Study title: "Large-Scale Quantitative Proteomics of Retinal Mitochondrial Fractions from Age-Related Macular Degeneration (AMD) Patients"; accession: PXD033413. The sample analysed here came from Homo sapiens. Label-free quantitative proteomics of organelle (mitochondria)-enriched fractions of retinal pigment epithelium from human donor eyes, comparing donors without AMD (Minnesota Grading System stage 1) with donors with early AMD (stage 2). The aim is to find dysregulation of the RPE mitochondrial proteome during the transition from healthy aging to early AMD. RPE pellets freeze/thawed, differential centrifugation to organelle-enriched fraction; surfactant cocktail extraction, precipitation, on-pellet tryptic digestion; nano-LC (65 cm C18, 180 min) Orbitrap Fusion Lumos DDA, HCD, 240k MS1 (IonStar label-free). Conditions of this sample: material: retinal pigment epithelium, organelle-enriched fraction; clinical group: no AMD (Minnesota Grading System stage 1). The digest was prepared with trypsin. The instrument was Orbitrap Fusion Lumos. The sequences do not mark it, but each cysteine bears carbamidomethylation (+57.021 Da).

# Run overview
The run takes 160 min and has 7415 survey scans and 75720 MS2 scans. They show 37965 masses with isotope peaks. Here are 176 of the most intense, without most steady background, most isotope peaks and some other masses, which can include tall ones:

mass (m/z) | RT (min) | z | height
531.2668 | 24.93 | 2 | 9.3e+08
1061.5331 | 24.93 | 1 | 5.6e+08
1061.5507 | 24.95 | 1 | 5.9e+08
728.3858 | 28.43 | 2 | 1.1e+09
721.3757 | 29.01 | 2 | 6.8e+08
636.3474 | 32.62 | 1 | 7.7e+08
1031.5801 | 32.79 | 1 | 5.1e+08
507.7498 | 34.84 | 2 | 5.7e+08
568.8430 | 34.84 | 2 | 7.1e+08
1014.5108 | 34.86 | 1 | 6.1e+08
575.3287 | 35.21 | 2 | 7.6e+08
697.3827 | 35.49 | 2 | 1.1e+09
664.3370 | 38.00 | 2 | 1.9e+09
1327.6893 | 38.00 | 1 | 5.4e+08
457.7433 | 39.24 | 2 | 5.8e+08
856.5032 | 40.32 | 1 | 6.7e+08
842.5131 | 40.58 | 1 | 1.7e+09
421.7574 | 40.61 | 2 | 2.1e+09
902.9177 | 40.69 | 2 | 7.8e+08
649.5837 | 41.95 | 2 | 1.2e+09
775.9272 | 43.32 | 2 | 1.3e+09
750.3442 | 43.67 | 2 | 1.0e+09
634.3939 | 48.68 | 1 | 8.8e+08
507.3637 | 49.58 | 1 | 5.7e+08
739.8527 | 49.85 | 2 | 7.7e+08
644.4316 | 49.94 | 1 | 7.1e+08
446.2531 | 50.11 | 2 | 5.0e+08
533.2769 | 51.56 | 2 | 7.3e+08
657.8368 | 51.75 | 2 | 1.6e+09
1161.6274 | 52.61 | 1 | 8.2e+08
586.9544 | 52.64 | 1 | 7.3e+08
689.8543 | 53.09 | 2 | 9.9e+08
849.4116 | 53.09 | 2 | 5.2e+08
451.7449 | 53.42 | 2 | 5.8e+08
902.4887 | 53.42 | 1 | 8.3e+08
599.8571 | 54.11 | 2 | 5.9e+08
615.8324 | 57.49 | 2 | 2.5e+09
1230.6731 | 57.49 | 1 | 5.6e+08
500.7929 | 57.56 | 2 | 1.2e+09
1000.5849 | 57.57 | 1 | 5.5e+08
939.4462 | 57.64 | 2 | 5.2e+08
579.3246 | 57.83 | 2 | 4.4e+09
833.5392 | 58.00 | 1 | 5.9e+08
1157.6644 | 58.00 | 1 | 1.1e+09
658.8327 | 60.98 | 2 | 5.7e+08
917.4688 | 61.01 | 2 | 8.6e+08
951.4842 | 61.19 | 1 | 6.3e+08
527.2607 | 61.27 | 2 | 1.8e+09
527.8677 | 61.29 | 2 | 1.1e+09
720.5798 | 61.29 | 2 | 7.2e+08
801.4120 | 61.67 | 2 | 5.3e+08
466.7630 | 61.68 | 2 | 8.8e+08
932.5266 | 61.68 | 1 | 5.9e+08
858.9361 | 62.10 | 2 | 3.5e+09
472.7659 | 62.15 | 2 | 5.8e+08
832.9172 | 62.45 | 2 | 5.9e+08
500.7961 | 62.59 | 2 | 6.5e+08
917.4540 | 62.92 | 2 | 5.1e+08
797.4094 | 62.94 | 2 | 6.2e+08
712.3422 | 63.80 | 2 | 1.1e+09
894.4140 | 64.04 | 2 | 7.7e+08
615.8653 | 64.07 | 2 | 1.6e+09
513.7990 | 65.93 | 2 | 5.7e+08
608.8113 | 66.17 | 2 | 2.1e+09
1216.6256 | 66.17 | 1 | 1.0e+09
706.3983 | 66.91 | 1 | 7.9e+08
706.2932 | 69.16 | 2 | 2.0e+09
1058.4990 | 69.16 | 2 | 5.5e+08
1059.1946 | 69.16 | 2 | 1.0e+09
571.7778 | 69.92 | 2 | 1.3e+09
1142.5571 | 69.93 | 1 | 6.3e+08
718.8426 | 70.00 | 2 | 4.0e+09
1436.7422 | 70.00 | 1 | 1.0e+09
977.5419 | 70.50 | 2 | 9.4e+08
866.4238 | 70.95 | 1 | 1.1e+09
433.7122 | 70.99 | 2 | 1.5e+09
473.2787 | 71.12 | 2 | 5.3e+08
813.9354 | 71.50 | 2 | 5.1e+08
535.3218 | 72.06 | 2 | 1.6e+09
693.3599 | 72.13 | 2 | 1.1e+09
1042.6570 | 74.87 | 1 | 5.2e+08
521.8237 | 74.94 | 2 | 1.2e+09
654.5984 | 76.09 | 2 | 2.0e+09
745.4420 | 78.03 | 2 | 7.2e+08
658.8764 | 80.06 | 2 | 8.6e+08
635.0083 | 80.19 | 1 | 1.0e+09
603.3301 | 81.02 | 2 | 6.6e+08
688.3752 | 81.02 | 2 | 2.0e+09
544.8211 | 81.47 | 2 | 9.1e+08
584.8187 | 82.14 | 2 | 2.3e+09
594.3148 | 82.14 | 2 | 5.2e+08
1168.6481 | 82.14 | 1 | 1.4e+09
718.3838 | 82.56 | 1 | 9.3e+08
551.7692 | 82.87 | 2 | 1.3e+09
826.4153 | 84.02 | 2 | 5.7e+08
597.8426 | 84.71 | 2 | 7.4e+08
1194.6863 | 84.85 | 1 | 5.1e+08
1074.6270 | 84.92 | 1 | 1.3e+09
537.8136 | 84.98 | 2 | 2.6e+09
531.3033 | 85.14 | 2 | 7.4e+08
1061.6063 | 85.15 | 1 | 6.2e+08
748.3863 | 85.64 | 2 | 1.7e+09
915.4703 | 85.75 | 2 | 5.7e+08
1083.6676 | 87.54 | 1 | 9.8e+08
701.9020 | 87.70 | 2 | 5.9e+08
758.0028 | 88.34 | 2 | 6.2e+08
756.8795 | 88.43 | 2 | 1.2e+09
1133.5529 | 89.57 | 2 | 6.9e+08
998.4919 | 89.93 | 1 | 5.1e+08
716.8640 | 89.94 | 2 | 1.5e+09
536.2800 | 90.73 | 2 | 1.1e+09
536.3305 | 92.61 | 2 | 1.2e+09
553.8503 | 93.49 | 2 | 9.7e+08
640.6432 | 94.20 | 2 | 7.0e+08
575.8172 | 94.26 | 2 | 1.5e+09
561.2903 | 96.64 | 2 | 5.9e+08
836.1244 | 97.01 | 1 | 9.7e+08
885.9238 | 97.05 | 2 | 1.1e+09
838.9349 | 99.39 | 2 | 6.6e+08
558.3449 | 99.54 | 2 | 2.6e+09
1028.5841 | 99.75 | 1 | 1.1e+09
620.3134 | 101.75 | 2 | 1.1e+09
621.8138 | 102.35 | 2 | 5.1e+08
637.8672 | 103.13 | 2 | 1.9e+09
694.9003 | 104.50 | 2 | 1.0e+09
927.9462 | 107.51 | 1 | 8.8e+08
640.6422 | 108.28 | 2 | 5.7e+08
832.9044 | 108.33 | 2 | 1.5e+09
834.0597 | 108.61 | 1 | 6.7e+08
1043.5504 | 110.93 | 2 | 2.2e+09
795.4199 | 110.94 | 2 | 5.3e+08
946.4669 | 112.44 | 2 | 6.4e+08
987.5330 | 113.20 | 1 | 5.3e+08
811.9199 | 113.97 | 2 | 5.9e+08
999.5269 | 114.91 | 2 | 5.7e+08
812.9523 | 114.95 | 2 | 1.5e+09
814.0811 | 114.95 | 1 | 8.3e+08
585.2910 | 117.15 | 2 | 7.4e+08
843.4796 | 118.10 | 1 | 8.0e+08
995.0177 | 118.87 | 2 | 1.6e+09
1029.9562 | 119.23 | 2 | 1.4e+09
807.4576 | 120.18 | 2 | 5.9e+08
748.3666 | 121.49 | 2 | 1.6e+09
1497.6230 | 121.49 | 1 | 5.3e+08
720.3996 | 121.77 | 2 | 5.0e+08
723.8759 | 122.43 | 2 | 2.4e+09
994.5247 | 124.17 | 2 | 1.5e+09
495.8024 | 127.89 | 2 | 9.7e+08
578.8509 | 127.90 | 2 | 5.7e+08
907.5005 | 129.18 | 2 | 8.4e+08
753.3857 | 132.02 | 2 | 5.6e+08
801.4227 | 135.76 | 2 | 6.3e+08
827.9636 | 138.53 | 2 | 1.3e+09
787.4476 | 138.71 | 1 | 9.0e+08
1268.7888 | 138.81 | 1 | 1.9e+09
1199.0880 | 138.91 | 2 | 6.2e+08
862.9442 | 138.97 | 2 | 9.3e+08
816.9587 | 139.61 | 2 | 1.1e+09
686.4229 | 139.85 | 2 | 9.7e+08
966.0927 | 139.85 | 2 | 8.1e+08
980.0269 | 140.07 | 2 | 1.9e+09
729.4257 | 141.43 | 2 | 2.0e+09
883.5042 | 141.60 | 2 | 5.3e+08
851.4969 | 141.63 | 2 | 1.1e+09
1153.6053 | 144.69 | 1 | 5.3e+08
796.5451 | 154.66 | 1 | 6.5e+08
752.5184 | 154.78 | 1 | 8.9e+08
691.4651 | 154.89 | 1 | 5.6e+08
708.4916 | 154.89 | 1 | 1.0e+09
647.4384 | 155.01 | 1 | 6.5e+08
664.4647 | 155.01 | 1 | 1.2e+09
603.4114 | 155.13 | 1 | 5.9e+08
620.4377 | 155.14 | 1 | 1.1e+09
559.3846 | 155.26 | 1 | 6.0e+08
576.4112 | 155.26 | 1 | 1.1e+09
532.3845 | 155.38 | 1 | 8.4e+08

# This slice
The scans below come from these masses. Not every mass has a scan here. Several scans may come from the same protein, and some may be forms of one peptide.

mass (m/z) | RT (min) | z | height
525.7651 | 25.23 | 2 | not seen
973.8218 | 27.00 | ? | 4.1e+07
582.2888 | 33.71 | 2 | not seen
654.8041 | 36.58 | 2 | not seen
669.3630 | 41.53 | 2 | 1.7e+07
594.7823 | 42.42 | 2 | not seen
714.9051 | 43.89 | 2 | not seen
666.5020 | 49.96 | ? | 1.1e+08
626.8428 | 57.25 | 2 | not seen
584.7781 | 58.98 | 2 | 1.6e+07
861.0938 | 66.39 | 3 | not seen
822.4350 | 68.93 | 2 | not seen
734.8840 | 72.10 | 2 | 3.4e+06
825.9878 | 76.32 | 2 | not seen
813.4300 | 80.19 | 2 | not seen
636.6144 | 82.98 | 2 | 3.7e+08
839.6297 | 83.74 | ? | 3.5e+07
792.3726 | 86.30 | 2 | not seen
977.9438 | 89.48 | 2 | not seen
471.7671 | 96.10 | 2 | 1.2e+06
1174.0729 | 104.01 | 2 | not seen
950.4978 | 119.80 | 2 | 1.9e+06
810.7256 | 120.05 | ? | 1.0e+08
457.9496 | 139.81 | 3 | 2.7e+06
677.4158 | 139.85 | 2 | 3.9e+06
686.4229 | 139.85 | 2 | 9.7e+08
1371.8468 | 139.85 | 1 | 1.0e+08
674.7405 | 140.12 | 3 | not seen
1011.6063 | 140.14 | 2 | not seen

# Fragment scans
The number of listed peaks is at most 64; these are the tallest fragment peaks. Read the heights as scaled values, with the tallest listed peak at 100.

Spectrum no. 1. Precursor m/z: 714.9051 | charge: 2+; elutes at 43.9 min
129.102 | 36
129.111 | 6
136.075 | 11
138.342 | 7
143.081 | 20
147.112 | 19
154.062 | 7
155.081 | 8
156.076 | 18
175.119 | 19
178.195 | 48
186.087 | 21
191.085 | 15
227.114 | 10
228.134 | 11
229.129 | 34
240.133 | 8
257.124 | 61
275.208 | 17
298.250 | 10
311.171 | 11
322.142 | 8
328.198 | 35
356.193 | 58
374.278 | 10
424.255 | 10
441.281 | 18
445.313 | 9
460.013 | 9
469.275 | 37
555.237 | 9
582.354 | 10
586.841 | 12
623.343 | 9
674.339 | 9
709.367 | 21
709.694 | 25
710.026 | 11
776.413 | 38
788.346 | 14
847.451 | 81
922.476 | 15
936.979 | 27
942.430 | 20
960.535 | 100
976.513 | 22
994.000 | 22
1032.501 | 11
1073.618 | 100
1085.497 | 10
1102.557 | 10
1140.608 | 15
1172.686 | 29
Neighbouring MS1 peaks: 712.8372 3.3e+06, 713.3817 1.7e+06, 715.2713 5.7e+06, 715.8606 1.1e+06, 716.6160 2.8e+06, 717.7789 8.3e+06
Annotation: y(1)-H2O 129.102, y(1) 147.112, b(3) 186.087, internal GAV 228.134, a(4) 229.129, b(4) 257.124, y(2) 275.208, a(5) 328.198, b(5) 356.193, y(3) 374.278, a(6) 441.281, y(4) 445.313, b(6) 469.275, b(7) 582.354, y(11)^2 586.841, y(7) 776.413, y(8) 847.451, y(9) 960.535, y(10) 1073.618, y(11) 1172.686
Top hit: GAGAVIIASEDAVKK - 0.99
From: 3-ketoacyl-CoA thiolase, mitochondrial (ACAA2, P42765)

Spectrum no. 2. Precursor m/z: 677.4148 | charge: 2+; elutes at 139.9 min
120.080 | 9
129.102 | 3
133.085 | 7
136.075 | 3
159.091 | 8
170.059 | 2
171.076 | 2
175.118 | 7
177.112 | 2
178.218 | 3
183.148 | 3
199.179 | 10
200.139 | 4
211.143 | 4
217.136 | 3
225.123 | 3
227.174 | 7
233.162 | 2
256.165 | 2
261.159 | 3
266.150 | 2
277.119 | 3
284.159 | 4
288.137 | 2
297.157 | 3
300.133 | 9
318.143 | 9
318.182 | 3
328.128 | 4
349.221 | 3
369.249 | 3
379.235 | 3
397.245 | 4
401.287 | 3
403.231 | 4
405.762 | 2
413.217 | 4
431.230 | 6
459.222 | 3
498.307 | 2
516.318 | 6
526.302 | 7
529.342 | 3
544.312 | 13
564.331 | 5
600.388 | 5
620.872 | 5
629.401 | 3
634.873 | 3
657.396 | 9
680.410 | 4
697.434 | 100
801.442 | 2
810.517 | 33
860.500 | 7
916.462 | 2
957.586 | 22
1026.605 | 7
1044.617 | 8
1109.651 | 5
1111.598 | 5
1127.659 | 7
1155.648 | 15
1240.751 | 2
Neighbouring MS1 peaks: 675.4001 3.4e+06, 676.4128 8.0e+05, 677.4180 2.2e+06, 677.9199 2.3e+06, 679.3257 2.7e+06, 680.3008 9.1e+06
Annotation: immonium F 120.080, internal T[-18.0106]S 171.076, y(1) 175.118, internal LP-CO 183.148, a(2) 199.179, internal LP 211.143, b(2) 227.174, internal FL-CO 233.162, internal FL 261.159, internal LT[-18.0106]S-H2O 266.150, internal LT[-18.0106]S 284.159, internal PAQ 297.157, internal T[-18.0106]SF-H2O 300.133, internal T[-18.0106]SF 318.143, y(6)^2 349.221, a(4) 369.249, b(4)-H2O 379.235, b(4) 397.245, y(3) 401.287, y(7)^2 405.762, internal LT[-18.0106]SF 431.230, a(5) 516.318, b(5)-H2O 526.302, y(4) 529.342, b(5) 544.312, y(10)^2 564.331, y(5) 600.388, y(11)^2 620.872, a(6) 629.401, b(6) 657.396, y(6)-NH3 680.410, y(6) 697.434, y(7) 810.517, y(8) 957.586, y(9)-H2O 1026.605, y(9) 1044.617, y(10)-H2O 1109.651, y(10) 1127.659, y(11) 1240.751
Top hit: LLT[-18.0106]SFLPAQLLR - 0.75; LLTS[-18.0106]FLPAQLLR - 0.15
Localization is not certain.
From: Amino acid transporter heavy chain SLC3A2 (SLC3A2, P08195)

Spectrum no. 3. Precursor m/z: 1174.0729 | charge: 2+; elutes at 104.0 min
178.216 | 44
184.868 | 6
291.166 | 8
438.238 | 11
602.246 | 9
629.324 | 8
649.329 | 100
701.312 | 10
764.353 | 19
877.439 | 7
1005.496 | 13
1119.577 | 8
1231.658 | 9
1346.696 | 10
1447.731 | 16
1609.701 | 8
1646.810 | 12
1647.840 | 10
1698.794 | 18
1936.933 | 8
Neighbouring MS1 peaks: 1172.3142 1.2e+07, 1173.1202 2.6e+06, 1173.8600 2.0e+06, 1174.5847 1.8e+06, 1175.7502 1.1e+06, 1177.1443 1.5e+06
Annotation: y(3) 291.166, y(4) 438.238, b(5) 602.246, y(6) 649.329, b(6) 701.312, y(7) 764.353, y(8) 877.439, y(9) 1005.496, y(11) 1231.658, y(12) 1346.696, y(13) 1447.731, y(15) 1646.810, b(15) 1698.794
Top hit: N[+0.9840]QKDDVAQTDLLQIDPNFGSK - 0.80; NQ[+0.9840]KDDVAQTDLLQIDPNFGSK - 0.10
Localization is not certain.
From: Amino acid transporter heavy chain SLC3A2 (SLC3A2, P08195)

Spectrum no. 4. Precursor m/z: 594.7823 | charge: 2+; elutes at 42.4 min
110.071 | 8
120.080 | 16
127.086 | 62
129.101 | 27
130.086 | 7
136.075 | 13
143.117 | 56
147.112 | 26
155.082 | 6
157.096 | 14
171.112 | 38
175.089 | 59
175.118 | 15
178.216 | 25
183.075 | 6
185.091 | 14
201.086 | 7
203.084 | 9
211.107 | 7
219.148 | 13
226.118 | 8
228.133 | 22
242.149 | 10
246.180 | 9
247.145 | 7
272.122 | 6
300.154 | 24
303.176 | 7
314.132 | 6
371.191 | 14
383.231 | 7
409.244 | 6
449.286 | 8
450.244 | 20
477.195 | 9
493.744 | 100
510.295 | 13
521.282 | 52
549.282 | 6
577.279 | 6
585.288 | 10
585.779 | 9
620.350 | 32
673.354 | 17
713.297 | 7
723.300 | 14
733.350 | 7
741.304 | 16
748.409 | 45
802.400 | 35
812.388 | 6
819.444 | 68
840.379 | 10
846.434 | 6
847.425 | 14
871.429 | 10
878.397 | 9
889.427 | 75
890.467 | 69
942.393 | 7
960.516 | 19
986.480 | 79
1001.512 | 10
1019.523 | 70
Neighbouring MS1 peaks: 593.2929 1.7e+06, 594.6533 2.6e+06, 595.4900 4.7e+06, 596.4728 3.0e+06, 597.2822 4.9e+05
Annotation: y(1)-H2O 129.101, y(1)-NH3 130.086, immonium Y 136.075, y(1) 147.112, a(2) 175.089, b(2) 203.084, y(2) 246.180, internal PSE 314.132, y(3) 409.244, internal PSEY 477.195, y(8)^2 493.744, y(4) 510.295, precursor-H2O^2 585.779, y(5) 673.354, internal PSEYTY 741.304, y(6) 802.400, y(7) 889.427, y(8) 986.480
Top hit: AMPSEYTYVK - 0.99
From: Lactosylceramide alpha-2,3-sialyltransferase (ST3GAL5, Q9UNP4)
Probable co-eluting peptide: AVEAAQVAFQR, charge 2, m/z 595.32; its peaks: b(2) 171.112, y(1) 175.118, b(3) 300.154, y(2) 303.176, b(4) 371.191, y(3) 450.244, y(4) 521.282, y(5) 620.350, y(6) 748.409, y(7) 819.444, y(9) 1019.523

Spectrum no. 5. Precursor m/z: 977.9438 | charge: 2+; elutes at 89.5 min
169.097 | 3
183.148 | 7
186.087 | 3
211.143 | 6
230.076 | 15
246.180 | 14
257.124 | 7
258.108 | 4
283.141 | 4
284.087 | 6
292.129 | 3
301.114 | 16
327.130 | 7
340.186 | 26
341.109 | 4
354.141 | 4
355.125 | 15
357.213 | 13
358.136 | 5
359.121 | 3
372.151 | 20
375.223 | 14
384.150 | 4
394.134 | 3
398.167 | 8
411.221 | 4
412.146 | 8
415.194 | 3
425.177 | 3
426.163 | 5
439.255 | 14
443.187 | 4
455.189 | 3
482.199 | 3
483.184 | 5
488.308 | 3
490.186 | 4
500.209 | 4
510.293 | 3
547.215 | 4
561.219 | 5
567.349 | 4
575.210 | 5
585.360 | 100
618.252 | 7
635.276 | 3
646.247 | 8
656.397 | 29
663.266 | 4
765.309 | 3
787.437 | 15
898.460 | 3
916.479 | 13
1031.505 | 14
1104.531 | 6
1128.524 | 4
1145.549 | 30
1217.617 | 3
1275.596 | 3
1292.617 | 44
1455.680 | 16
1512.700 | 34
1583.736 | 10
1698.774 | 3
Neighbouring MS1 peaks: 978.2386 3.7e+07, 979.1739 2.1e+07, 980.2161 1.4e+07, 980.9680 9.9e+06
Annotation: internal AP 169.097, internal PI-CO 183.148, internal AN 186.087, internal PI 211.143, internal ND 230.076, y(2) 246.180, b(3) 257.124, internal AGY 292.129, internal AND 301.114, internal PIE 340.186, internal NDE-H2O 341.109, b(4)-H2O 354.141, b(4)-NH3 355.125, y(3)-H2O 357.213, internal NDAG 358.136, internal NDE 359.121, b(4) 372.151, y(3) 375.223, internal APIE 411.221, a(5) 415.194, b(5)-H2O 425.177, b(5)-NH3 426.163, internal PIEV 439.255, b(5) 443.187, b(6)-H2O 482.199, b(6)-NH3 483.184, y(4) 488.308, b(6) 500.209, y(5)-H2O 567.349, y(5) 585.360, a(7) 635.276, b(7)-NH3 646.247, y(6) 656.397, b(7) 663.266, y(7) 787.437, y(8) 916.479, y(9) 1031.505, y(10)-NH3 1128.524, y(10) 1145.549, y(11)-NH3 1275.596, y(11) 1292.617, y(12) 1455.680, y(13) 1512.700, y(14) 1583.736, y(15) 1698.774
Top hit: AANDAGYFNDEMAPIEVK - 0.99
From: 3-ketoacyl-CoA thiolase, mitochondrial (ACAA2, P42765)

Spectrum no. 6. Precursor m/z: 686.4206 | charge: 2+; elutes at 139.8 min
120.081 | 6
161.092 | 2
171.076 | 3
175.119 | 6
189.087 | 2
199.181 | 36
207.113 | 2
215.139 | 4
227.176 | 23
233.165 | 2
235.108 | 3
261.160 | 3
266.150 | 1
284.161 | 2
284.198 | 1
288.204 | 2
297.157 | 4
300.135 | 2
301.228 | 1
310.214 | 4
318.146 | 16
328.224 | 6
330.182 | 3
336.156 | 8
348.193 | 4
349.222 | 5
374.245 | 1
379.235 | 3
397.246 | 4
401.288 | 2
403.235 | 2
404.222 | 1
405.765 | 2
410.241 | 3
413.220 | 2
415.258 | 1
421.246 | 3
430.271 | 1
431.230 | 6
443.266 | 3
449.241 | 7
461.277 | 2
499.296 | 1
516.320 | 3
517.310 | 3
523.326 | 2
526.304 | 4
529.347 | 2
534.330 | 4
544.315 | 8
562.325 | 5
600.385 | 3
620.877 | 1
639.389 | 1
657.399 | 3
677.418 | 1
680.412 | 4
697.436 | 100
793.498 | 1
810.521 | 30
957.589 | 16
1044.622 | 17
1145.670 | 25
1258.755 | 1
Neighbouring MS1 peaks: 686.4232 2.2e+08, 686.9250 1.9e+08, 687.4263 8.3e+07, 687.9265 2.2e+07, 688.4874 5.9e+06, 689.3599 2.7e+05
Annotation: immonium F 120.081, internal TS-CO 161.092, internal TS-H2O 171.076, y(1) 175.119, internal TS 189.087, a(2) 199.181, internal SF-CO 207.113, internal LT 215.139, b(2) 227.176, internal FL-CO 233.165, internal SF 235.108, internal FL 261.160, y(2) 288.204, internal PAQ 297.157, b(3)-H2O 310.214, internal TSF-H2O 318.146, b(3) 328.224, internal SFL-H2O 330.182, internal TSF 336.156, internal SFL 348.193, y(6)^2 349.222, b(4)-H2O 397.246, y(3) 401.288, y(7)^2 405.765, internal LPAQ 410.241, b(4) 415.258, internal LTSF 449.241, internal PAQLL 523.326, y(4) 529.347, a(5) 534.330, b(5)-H2O 544.315, b(5) 562.325, y(5) 600.385, y(11)-H2O^2 620.877, b(6)-H2O 657.399, precursor-H2O^2 677.418, y(6)-NH3 680.412, y(6) 697.436, y(7)-NH3 793.498, y(7) 810.521, y(8) 957.589, y(9) 1044.622, y(10) 1145.670, y(11) 1258.755
Top hit: LLTSFLPAQLLR - 0.99
From: Amino acid transporter heavy chain SLC3A2 (SLC3A2, P08195)

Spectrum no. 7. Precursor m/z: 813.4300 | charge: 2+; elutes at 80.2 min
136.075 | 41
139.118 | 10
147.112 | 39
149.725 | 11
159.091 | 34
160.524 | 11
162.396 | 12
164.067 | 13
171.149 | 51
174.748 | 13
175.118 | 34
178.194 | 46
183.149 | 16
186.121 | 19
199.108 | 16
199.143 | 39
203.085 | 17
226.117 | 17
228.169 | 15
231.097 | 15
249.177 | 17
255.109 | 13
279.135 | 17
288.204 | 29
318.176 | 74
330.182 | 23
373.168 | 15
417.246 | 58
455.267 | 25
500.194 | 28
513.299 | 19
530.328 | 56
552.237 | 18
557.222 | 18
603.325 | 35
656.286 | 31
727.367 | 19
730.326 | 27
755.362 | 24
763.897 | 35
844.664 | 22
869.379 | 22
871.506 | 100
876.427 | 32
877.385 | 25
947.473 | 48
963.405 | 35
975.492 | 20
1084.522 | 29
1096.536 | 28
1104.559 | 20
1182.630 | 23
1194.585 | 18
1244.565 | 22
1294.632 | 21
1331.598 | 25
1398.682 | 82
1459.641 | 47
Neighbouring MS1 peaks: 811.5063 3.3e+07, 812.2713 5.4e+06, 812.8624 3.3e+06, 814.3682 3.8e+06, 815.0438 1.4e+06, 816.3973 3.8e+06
Annotation: y(1) 147.112, b(2) 228.169, y(3) 318.176, y(4) 417.246, internal PMIL 455.267, y(5)-NH3 513.299, y(5) 530.328, b(6) 656.286, b(7) 755.362, y(14)^2 763.897, y(8) 871.506, b(10) 1096.536, y(11) 1182.630, y(13) 1398.682
Top hit: VKDTD[-18.0106]DVPMILVGNK - 0.40; VKDTDD[-18.0106]VPMILVGNK - 0.35; VKD[-18.0106]TDDVPMILVGNK - 0.10
Localization is not certain.
From: Ras-related protein Rap-1b (RAP1B, P61224) (or a close relative)

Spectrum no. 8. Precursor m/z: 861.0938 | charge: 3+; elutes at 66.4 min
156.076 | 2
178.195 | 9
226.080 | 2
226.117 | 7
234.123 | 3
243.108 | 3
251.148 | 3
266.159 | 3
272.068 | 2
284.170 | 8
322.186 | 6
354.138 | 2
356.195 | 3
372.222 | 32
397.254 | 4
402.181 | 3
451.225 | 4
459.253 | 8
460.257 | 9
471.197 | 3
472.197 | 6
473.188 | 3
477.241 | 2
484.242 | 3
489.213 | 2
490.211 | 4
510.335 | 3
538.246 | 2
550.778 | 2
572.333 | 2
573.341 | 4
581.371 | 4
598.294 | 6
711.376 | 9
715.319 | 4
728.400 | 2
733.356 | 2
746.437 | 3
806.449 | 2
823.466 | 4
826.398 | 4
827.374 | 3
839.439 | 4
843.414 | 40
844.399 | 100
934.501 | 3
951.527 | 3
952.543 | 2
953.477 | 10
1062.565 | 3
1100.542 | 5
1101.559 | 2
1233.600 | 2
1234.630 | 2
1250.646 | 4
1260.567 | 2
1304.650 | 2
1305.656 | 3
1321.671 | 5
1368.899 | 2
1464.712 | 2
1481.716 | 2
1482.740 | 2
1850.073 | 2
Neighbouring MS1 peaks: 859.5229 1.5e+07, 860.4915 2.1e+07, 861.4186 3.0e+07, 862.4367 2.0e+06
Annotation: b(4)^2 226.117, internal AGN 243.108, y(2)-H2O 266.159, y(2) 284.170, b(3) 322.186, b(6)^2 356.195, y(3) 397.254, b(4) 451.225, b(8)^2 477.241, y(4) 510.335, b(9)^2 550.778, y(5) 581.371, b(5) 598.294, b(6) 711.376, y(7)-NH3 806.449, y(7) 823.466, b(7) 839.439, y(8)-NH3 934.501, y(8) 951.527, b(8) 953.477, y(9)-NH3 1062.565, b(9) 1100.542, y(11) 1250.646, b(10) 1260.567, y(12)-NH3 1304.650, y(12)-NH3 13C 1305.656, y(12) 1321.671, y(13) 1481.716
Top hit: LAHEFLQNFCAGNQQNQALLHK - 0.99
From: Inositol 1,4,5-trisphosphate-gated calcium channel ITPR1 (ITPR1, Q14643)

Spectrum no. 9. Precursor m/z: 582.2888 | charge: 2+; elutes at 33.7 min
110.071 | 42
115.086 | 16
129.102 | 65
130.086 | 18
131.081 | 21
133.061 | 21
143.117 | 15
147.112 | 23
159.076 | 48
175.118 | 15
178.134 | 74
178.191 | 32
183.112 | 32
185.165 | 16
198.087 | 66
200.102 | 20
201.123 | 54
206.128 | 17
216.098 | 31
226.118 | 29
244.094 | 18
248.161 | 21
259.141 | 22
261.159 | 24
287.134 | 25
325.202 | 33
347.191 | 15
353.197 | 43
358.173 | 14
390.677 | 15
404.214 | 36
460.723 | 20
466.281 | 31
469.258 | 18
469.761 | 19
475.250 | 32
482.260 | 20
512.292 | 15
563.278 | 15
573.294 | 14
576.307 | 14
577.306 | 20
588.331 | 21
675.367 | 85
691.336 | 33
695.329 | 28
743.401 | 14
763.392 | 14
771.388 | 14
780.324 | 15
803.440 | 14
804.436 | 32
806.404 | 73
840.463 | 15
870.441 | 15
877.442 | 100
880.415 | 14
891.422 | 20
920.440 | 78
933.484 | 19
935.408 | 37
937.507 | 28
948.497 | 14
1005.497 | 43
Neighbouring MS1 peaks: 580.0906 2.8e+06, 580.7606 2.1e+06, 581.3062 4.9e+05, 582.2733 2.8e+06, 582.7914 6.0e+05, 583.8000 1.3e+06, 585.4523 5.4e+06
Annotation: y(1)-H2O 129.102, y(1)-NH3 130.086, a(2) 131.081, y(1) 147.112, b(2) 159.076, b(3)-H2O 198.087, internal GAA 200.102, b(3) 216.098, a(4) 259.141, b(4) 287.134, y(3) 347.191, b(5) 358.173, y(4) 404.214, y(5) 475.250, y(6) 588.331, y(7) 675.367, y(8) 806.404, y(9) 877.442, y(11) 1005.497
Top hit: ASGAAMSLAGAEK - 0.99
From: Amino acid transporter heavy chain SLC3A2 (SLC3A2, P08195)

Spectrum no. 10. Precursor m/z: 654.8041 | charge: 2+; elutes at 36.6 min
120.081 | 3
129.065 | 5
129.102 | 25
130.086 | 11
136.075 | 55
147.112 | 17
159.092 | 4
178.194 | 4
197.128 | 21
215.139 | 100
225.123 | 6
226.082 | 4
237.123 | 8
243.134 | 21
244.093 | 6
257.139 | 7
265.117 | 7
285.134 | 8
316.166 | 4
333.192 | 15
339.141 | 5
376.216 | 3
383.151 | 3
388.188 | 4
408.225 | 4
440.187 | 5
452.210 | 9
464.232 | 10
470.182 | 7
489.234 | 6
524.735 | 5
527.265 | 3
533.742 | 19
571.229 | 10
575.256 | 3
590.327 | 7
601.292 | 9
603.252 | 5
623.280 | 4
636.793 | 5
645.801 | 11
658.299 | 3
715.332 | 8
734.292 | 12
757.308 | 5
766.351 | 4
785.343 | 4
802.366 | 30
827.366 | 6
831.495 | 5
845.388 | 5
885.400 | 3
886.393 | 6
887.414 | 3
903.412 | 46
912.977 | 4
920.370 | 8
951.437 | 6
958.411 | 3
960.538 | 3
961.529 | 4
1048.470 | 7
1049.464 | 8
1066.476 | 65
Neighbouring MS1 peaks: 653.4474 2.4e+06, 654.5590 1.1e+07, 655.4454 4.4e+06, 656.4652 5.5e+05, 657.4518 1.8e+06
Annotation: y(1)-H2O 129.102, y(1)-NH3 130.086, immonium Y 136.075, y(1) 147.112, immonium W 159.092, a(2) 215.139, b(2)-H2O 225.123, internal YT-CO 237.123, b(2) 243.134, internal YT 265.117, y(2)-NH3 316.166, y(2) 333.192, internal SNH 339.141, internal NHM 383.151, b(3)-H2O 388.188, internal TSNH 440.187, y(7)^2 452.210, y(3) 464.232, internal SNHM 470.182, b(4)-H2O 489.234, y(8)-H2O^2 524.735, y(8)^2 533.742, y(4) 601.292, precursor-H2O^2 645.801, y(5) 715.332, y(6)-NH3 785.343, y(6) 802.366, b(7)-H2O 827.366, y(7)-H2O 885.400, y(7)-NH3 886.393, y(7) 903.412, b(8)-H2O 958.411, y(8)-H2O 1048.470, y(8)-H2O 13C 1049.464, y(8) 1066.476
Top hit: EIYTSNHMWK - 0.99
From: Inositol 1,4,5-trisphosphate-gated calcium channel ITPR1 (ITPR1, Q14643)

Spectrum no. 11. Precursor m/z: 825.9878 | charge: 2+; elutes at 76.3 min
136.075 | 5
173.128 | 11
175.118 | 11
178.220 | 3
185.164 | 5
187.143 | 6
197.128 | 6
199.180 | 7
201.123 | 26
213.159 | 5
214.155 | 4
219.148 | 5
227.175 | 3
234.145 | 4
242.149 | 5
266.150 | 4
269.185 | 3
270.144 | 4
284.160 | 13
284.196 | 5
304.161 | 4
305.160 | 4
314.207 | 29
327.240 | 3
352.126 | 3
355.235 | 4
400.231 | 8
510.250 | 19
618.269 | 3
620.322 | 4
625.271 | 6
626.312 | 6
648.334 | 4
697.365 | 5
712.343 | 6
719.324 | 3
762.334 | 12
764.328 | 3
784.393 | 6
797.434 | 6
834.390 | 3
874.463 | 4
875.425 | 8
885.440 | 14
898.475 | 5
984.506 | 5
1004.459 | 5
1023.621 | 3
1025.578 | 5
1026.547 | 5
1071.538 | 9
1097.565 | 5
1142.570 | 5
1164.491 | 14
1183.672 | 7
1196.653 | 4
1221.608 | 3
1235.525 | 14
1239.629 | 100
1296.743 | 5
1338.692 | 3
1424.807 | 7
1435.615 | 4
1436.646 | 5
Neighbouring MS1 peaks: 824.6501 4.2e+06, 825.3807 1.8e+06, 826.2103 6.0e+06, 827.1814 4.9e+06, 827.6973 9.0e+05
Annotation: a(2) 199.180, b(2) 227.175, y(2) 234.145, b(3) 284.196, a(4) 327.240, b(4) 355.235, y(9) 1023.621, b(9) 1025.578, y(10) 1183.672, y(11) 1296.743, y(13) 1424.807
Top hit: LLGALCLQRPPVVSK - 0.80
From: Large ribosomal subunit protein mL46 (MRPL46, Q9H2W6), if the peptide is right

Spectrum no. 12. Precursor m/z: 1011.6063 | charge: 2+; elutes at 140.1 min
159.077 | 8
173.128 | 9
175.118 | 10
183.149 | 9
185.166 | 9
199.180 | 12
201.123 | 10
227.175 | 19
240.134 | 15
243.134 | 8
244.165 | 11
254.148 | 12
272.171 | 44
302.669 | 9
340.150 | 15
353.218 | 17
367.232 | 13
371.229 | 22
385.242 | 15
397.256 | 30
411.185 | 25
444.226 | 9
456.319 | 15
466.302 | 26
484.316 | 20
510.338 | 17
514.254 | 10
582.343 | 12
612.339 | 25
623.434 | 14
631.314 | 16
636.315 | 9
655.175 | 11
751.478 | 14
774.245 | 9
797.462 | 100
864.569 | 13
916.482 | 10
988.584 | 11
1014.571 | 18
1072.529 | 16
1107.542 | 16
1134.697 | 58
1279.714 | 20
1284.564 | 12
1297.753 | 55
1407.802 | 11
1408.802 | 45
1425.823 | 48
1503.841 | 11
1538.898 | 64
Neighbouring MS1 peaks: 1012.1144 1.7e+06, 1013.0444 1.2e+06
Annotation: internal GT 159.077, internal TV-CO 173.128, a(2) 199.180, internal TV 201.123, b(2) 227.175, b(4)-H2O 367.232, internal LGTV 371.229, b(4) 385.242, y(3) 397.256, a(5) 456.319, b(5)-H2O 466.302, b(5) 484.316, y(4) 510.338, y(5) 623.434, y(6) 751.478, y(7) 864.569, y(10) 1134.697, y(11) 1297.753, y(12)-NH3 1408.802, y(12) 1425.823, y(13) 1538.898
Top hit: LLGTVIQYGNVIQLLHLK - 0.99
From: Inositol 1,4,5-trisphosphate-gated calcium channel ITPR1 (ITPR1, Q14643)

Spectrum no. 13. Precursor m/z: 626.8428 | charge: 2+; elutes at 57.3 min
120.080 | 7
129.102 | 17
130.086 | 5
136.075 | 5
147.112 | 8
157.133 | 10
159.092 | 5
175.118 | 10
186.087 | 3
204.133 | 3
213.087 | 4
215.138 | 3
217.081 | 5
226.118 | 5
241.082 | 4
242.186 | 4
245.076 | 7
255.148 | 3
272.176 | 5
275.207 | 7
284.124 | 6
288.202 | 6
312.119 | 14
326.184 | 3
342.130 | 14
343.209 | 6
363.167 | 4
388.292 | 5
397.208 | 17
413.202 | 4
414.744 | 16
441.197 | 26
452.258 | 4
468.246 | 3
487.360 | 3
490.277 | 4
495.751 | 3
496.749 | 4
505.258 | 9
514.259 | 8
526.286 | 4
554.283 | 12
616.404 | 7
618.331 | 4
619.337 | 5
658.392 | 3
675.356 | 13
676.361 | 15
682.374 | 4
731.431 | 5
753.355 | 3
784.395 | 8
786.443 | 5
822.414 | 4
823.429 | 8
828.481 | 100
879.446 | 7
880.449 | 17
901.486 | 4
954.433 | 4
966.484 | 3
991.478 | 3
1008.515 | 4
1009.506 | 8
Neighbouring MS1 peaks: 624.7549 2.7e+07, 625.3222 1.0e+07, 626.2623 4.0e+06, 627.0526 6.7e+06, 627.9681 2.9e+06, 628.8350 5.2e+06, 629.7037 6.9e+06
Annotation: y(1)-H2O 129.102, y(1)-NH3 130.086, y(1) 147.112, a(2) 213.087, b(2) 241.082, y(2) 275.207, a(3) 284.124, b(3) 312.119, internal PDE 342.130, y(3) 388.292, internal AIPD 397.208, y(7)^2 414.744, internal PDEV 441.197, y(4) 487.360, internal PDEVI 554.283, y(5) 616.404, precursor-NH3^2 618.331, internal PDEVIK 682.374, y(6) 731.431, y(7) 828.481
Top hit: [-17.0265]-QEAIPDEVIKK - 0.99
From: Insulin-degrading enzyme (IDE, P14735)
Probable co-eluting peptide: DEQGFGGAFPAR, charge 2, m/z 626.29; its peaks: y(1) 175.118, b(2) 245.076, y(3) 343.209, y(4) 490.277, y(7) 675.356, y(9) 879.446

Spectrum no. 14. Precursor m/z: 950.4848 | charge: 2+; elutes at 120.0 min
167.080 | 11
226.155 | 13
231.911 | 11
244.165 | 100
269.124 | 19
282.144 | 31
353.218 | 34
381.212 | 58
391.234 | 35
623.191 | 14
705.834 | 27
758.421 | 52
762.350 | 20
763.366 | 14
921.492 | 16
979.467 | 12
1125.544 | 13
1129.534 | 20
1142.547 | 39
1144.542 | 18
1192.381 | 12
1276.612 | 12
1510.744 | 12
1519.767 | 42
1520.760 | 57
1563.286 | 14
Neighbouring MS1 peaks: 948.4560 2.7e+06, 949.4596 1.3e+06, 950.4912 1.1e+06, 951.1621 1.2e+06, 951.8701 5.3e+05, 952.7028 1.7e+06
Annotation: y(2)-H2O 226.155, y(2) 244.165, internal PNG 269.124, b(3) 282.144, a(4) 353.218, b(4) 381.212, y(3) 391.234, y(7) 758.421, internal PICDLY 762.350, y(8) 921.492, b(10) 1142.547, y(13) 1519.767, y(13) 13C 1520.760
Top hit: PPSVPICDLYPNGVFPK - 0.90
From: Methionine aminopeptidase 2 (METAP2, P50579)

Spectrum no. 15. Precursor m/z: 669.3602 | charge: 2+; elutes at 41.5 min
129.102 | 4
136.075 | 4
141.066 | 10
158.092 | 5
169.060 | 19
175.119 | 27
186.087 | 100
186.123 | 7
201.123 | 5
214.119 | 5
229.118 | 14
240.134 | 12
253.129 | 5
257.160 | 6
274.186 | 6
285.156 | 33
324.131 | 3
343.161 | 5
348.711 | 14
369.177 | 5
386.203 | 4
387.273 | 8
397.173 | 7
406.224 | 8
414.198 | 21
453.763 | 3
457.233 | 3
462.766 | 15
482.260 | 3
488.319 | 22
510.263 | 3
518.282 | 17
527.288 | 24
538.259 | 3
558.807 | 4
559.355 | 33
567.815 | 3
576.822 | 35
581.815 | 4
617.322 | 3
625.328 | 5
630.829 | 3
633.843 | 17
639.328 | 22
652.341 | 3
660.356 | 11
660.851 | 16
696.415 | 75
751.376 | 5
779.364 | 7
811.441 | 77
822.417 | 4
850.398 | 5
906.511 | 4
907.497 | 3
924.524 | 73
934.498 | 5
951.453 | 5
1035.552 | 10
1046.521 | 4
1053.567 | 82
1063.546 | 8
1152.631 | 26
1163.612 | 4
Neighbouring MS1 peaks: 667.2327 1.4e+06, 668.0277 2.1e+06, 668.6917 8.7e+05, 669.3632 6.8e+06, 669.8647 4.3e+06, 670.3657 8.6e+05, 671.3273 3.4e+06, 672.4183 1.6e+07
Annotation: a(2) 158.092, b(2)-NH3 169.060, y(1) 175.119, b(2) 186.087, internal NV-CO 186.123, internal VE-CO 201.123, internal NV 214.119, internal VE 229.118, a(3) 257.160, y(2) 274.186, b(3) 285.156, internal DHA 324.131, internal NVE 343.161, y(6)^2 348.711, a(4) 386.203, y(3) 387.273, b(4)-NH3 397.173, y(7)^2 406.224, b(4) 414.198, y(8)-H2O^2 453.763, y(8)^2 462.766, y(4) 488.319, y(9)-H2O^2 518.282, b(5) 527.288, y(5) 559.355, y(10)-H2O^2 567.815, y(10)^2 576.822, y(11)-NH3^2 625.328, y(11)^2 633.843, precursor-H2O^2 660.356, precursor-NH3^2 660.851, y(6) 696.415, a(7) 751.376, b(7) 779.364, y(7) 811.441, b(8) 850.398, y(8)-H2O 906.511, y(8)-NH3 907.497, y(8) 924.524, b(9) 951.453, y(9)-H2O 1035.552, b(10)-H2O 1046.521, y(9) 1053.567, y(10) 1152.631, b(11) 1163.612
Top hit: ANVELDHATLVR - 0.99
From: Transducin beta-like protein 2 (TBL2, Q9Y4P3)

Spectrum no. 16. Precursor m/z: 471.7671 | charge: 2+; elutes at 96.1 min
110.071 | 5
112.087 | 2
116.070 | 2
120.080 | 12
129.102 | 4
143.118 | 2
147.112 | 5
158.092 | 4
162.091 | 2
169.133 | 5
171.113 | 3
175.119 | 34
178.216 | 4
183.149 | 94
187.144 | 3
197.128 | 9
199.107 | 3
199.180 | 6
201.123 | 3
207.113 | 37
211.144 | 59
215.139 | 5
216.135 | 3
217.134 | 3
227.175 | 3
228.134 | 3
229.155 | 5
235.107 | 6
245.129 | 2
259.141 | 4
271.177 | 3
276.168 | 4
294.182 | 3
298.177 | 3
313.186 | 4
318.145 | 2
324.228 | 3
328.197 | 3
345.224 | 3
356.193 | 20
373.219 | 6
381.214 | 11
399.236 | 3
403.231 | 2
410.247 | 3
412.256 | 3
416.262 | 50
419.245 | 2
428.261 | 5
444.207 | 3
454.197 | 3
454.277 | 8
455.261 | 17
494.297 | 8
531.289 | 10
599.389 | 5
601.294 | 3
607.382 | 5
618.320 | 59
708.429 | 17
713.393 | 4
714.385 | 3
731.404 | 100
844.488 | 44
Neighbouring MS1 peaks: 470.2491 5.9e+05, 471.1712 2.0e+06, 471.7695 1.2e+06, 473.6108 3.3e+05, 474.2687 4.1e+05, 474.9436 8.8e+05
Annotation: immonium F 120.080, y(1)-H2O 129.102, y(1) 147.112, a(2) 207.113, b(2) 235.107, y(2)-H2O 276.168, y(2) 294.182, b(3)-H2O 318.145, y(3) 381.214, y(7)-H2O^2 419.245, y(4) 494.297, y(5) 607.382, y(6) 708.429
Top hit: SFTLISFK - 0.90
From: Carnitine O-palmitoyltransferase 1, muscle isoform (CPT1B, Q92523)

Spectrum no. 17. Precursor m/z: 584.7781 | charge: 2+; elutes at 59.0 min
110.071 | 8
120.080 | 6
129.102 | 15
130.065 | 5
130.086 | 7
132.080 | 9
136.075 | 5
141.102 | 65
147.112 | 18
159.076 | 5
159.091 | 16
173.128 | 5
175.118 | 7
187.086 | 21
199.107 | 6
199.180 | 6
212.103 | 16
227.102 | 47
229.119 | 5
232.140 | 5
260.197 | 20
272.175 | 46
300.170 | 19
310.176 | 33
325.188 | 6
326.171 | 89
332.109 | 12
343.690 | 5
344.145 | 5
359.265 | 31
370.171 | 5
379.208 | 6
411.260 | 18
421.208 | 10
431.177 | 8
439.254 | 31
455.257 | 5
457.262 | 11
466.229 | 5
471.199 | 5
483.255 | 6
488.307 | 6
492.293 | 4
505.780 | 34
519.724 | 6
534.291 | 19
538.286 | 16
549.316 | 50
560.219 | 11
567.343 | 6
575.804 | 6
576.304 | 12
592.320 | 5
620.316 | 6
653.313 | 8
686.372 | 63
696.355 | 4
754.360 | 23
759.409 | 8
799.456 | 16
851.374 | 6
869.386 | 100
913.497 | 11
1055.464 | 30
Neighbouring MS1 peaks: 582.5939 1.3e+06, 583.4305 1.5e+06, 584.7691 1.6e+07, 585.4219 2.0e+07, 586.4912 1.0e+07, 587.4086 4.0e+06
Annotation: y(1)-H2O 129.102, y(1)-NH3 130.086, immonium Y 136.075, y(1) 147.112, immonium W 159.091, a(2) 272.175, b(2) 300.170, y(2) 310.176, internal DTD 332.109, internal DVE 344.145, y(3)-H2O 421.208, internal DTDV 431.177, y(8)-NH3^2 519.724, y(4) 538.286, y(5) 653.313, y(6) 754.360, y(7)-H2O 851.374, y(7) 869.386, y(8) 1055.464
Top hit: LWDTDVEYK - 0.99
From: Transducin beta-like protein 2 (TBL2, Q9Y4P3)

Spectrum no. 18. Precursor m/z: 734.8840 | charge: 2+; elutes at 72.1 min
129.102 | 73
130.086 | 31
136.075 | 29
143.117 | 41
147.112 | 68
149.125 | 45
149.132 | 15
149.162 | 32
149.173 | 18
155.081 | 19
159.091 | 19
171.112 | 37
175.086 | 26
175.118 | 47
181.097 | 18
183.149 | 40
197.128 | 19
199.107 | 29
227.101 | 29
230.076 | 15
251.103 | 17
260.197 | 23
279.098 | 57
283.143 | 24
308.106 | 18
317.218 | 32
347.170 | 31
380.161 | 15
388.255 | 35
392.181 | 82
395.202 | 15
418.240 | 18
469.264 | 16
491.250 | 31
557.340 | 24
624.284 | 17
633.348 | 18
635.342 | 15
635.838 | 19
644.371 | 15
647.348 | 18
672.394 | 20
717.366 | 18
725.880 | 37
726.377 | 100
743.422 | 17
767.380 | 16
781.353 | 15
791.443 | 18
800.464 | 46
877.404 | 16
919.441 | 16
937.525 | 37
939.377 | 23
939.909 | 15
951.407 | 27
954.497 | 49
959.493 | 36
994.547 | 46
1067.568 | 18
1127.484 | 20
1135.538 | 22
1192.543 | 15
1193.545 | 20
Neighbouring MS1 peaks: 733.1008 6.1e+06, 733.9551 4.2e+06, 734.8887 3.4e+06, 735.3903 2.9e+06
Annotation: y(1)-H2O 129.102, y(1)-NH3 130.086, y(1) 147.112, y(2) 260.197, y(3) 317.218, b(3) 347.170, y(4) 388.255, y(10)^2 469.264, y(13)^2 635.342, y(13)^2 13C 635.838, y(7) 672.394, precursor-H2O^2 725.880, precursor-NH3^2 726.377, y(9) 800.464, y(10) 937.525, b(10)-NH3 951.407, y(11) 994.547, b(12)-NH3 1135.538, b(13)-NH3 1192.543, b(13)-NH3 13C 1193.545
Top hit: QAFQGHGAGNLAGLK - 0.99
From: Amino acid transporter heavy chain SLC3A2 (SLC3A2, P08195)

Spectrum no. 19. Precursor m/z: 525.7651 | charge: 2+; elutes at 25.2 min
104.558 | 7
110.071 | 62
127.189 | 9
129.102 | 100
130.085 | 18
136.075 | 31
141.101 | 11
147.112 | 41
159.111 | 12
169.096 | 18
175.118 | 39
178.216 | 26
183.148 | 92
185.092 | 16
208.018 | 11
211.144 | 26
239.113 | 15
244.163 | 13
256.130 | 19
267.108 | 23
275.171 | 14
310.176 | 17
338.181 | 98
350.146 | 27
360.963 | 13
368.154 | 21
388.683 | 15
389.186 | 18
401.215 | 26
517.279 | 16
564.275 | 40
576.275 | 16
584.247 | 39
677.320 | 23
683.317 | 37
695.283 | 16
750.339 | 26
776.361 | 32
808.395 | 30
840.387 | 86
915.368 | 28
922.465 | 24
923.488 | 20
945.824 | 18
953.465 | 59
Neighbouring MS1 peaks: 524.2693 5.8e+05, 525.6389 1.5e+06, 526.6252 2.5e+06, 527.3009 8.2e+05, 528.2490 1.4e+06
Annotation: immonium H 110.071, y(1)-H2O 129.102, y(1)-NH3 130.085, immonium Y 136.075, y(1) 147.112, a(2) 183.148, b(2) 211.144, y(2) 310.176, internal THE-H2O 350.146, internal THE 368.154, y(4) 576.275, y(5) 677.320, y(6) 840.387, y(7) 953.465
Top hit: PLYTHEYK - 0.99
From: Translocation protein SEC62 (SEC62, Q99442)

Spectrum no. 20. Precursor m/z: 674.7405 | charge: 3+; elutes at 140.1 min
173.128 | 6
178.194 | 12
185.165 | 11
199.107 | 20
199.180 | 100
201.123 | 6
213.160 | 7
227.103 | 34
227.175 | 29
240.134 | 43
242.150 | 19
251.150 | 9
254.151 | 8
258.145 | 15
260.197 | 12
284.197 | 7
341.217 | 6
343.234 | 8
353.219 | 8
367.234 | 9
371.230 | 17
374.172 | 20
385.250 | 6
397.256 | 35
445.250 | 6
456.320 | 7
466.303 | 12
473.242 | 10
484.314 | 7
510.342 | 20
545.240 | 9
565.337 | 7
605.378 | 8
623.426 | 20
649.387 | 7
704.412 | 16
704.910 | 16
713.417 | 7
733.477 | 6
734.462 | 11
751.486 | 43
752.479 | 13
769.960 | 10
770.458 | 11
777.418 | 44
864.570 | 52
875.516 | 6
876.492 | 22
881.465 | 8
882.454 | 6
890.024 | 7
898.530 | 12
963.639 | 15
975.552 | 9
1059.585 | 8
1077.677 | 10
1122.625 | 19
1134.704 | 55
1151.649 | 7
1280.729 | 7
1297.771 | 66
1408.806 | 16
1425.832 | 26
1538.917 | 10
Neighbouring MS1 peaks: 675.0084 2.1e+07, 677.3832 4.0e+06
Same neutral mass as scan 12, in a different charge state and at about the same time. Recurring here: that scan's y(4), y(5), y(6), y(7), y(10), y(11), y(12) and y(13).
Annotation: internal TV-CO 173.128, internal VI-CO 185.165, a(2) 199.180, internal TV 201.123, internal VI 213.160, b(2) 227.175, internal GTV-H2O 240.134, internal IQ 242.150, internal LH 251.150, internal GTV 258.145, y(2) 260.197, b(3) 284.197, internal VIQ 341.217, b(4)-H2O 367.234, internal LGTV 371.230, b(4) 385.250, y(3) 397.256, a(5) 456.320, b(5)-H2O 466.303, b(5) 484.314, y(4) 510.342, y(5) 623.426, y(11)^2 649.387, y(12)-NH3^2 704.910, y(12)^2 713.417, y(6)-NH3 734.462, y(6) 751.486, y(13)^2 769.960, y(13)^2 13C 770.458, y(7) 864.570, y(16)-NH3^2 890.024, y(16)^2 898.530, y(8) 963.639, b(10) 1059.585, y(9) 1077.677, y(10) 1134.704, y(11)-NH3 1280.729, y(11) 1297.771, y(12)-NH3 1408.806, y(12) 1425.832, y(13) 1538.917
Top hit: LLGTVIQYGNVIQLLHLK - 0.99
From: Inositol 1,4,5-trisphosphate-gated calcium channel ITPR1 (ITPR1, Q14643)

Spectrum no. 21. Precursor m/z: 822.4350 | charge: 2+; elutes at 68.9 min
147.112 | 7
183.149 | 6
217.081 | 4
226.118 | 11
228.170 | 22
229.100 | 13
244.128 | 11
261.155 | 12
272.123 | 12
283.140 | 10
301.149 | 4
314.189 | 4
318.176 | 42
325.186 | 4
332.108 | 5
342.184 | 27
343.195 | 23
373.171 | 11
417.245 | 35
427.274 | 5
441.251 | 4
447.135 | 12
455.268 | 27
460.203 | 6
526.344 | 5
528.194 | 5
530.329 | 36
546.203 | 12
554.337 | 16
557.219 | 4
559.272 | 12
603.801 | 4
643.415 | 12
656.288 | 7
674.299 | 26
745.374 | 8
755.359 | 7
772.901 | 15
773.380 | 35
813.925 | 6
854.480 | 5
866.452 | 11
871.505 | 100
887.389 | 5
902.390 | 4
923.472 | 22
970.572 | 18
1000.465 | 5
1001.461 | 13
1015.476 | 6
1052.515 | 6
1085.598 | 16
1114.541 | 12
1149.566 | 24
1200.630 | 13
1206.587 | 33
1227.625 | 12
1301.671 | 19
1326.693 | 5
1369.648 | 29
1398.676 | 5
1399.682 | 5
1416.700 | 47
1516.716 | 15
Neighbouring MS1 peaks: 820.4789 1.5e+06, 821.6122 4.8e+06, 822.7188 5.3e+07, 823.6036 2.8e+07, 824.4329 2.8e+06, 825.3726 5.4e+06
Annotation: y(1) 147.112, internal DT 217.081, b(2) 228.170, internal PM 229.100, y(2)-NH3 244.128, y(2) 261.155, y(3)-NH3 301.149, y(3) 318.176, b(3)-H2O 325.186, internal DTD 332.108, internal PMI 342.184, b(3) 343.195, y(4) 417.245, internal VPMI 441.251, internal DTDD 447.135, internal PMIL 455.268, internal KDTD 460.203, y(5) 530.329, internal PMILV 554.337, b(5) 559.272, y(6) 643.415, b(6)-H2O 656.288, b(6) 674.299, b(7)-H2O 755.359, y(14)^2 772.901, precursor-NH3^2 813.925, y(8)-NH3 854.480, y(8) 871.505, y(9) 970.572, b(9) 1001.461, y(10) 1085.598, b(10) 1114.541, y(11) 1200.630, b(11) 1227.625, y(12) 1301.671, b(12) 1326.693, y(13)-H2O 1398.676, y(13)-NH3 1399.682, y(13) 1416.700
Top hit: VKDTDDVPMILVGNK - 0.99
From: Ras-related protein Rap-1b (RAP1B, P61224) (or a close relative)
Probable co-eluting peptide: KFYGPEGPYGVFAGR, charge 2, m/z 822.91; its peaks: y(8) 866.452, y(9) 923.472, y(10) 1052.515, y(11) 1149.566, y(12) 1206.587, y(13) 1369.648, y(14) 1516.716

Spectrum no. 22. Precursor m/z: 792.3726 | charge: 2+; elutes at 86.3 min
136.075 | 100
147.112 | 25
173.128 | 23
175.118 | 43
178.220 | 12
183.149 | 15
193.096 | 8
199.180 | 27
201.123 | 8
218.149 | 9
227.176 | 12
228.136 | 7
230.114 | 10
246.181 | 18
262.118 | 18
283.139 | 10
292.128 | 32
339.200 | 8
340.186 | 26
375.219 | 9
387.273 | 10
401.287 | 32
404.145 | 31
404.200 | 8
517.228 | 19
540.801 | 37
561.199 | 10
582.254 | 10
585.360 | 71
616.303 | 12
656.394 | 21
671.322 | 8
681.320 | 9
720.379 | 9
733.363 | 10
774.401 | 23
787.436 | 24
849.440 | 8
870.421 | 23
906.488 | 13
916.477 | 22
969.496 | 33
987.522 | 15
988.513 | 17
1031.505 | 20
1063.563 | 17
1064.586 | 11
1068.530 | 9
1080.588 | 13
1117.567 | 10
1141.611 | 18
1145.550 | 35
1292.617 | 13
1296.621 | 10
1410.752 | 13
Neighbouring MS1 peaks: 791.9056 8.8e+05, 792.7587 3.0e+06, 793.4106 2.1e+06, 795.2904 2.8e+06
Relative to scan 5, the neutral mass is about 371.14 Da lighter. Recurring here: scan 5's y(3), y(5), y(6), y(7), y(8), y(9), y(10) and y(11). Moved by the same mass: that scan's b(7) to 292.128 (b(3) here).
Annotation: immonium Y 136.075, y(1) 147.112, y(2) 246.181, b(3) 292.128, internal PIE 340.186, y(3) 375.219, y(5) 585.360, y(6) 656.394, y(7) 787.436, y(8) 916.477, y(9) 1031.505, y(10) 1145.550, y(11) 1292.617
Top hit: AGYFNDEMAPIEVK - 0.99
From: 3-ketoacyl-CoA thiolase, mitochondrial (ACAA2, P42765)

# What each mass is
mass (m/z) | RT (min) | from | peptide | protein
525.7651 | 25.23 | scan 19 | PLYTHEYK | SEC62
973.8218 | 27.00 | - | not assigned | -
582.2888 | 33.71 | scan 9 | ASGAAMSLAGAEK | SLC3A2
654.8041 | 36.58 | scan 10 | EIYTSNHMWK | ITPR1
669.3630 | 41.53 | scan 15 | ANVELDHATLVR | TBL2
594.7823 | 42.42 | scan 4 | AMPSEYTYVK | ST3GAL5
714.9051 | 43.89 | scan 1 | GAGAVIIASEDAVKK | ACAA2
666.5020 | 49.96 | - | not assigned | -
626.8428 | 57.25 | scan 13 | [-17.0265]-QEAIPDEVIKK | IDE
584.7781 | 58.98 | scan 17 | LWDTDVEYK | TBL2
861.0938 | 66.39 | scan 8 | LAHEFLQNFCAGNQQNQALLHK | ITPR1
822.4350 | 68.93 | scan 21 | VKDTDDVPMILVGNK | RAP1B (or a close relative)
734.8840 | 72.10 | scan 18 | QAFQGHGAGNLAGLK | SLC3A2
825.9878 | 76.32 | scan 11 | LLGALCLQRPPVVSK (uncertain) | MRPL46, if the peptide is right
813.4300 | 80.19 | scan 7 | VKDTD[-18.0106]DVPMILVGNK (site uncertain) | RAP1B (or a close relative)
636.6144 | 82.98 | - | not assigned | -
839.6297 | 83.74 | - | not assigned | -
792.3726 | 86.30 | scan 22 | AGYFNDEMAPIEVK | ACAA2
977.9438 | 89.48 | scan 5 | AANDAGYFNDEMAPIEVK | ACAA2
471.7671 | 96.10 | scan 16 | SFTLISFK | CPT1B
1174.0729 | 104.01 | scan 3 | N[+0.9840]QKDDVAQTDLLQIDPNFGSK (site uncertain) | SLC3A2
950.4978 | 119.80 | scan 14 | PPSVPICDLYPNGVFPK | METAP2
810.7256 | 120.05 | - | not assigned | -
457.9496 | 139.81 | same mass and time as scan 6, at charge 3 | LLTSFLPAQLLR | SLC3A2
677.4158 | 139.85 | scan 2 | LLT[-18.0106]SFLPAQLLR (site uncertain) | SLC3A2
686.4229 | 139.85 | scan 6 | LLTSFLPAQLLR | SLC3A2
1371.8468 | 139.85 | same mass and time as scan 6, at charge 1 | LLTSFLPAQLLR | SLC3A2
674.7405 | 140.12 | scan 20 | LLGTVIQYGNVIQLLHLK | ITPR1
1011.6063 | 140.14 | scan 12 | LLGTVIQYGNVIQLLHLK | ITPR1

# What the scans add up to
- Scans 1, 5 and 22: 3 peptides of 3-ketoacyl-CoA thiolase, mitochondrial (ACAA2, P42765). These scans cover residues 192-209 and 256-270 of its 397 residues.
- Scans 2, 3, 6, 9 and 18: 4 peptides of Amino acid transporter heavy chain SLC3A2 (SLC3A2, P08195). These scans cover residues 128-140, 231-245, 267-287 and 440-451 of its 630 residues.
- Scans 8, 10, 12 and 20: 3 peptides of Inositol 1,4,5-trisphosphate-gated calcium channel ITPR1 (ITPR1, Q14643). These scans cover residues 110-127, 1246-1267 and 1449-1458 of its 2758 residues.
- Scans 15 and 17: 2 peptides of Transducin beta-like protein 2 (TBL2, Q9Y4P3). These scans cover residues 132-143 and 305-313 of its 447 residues.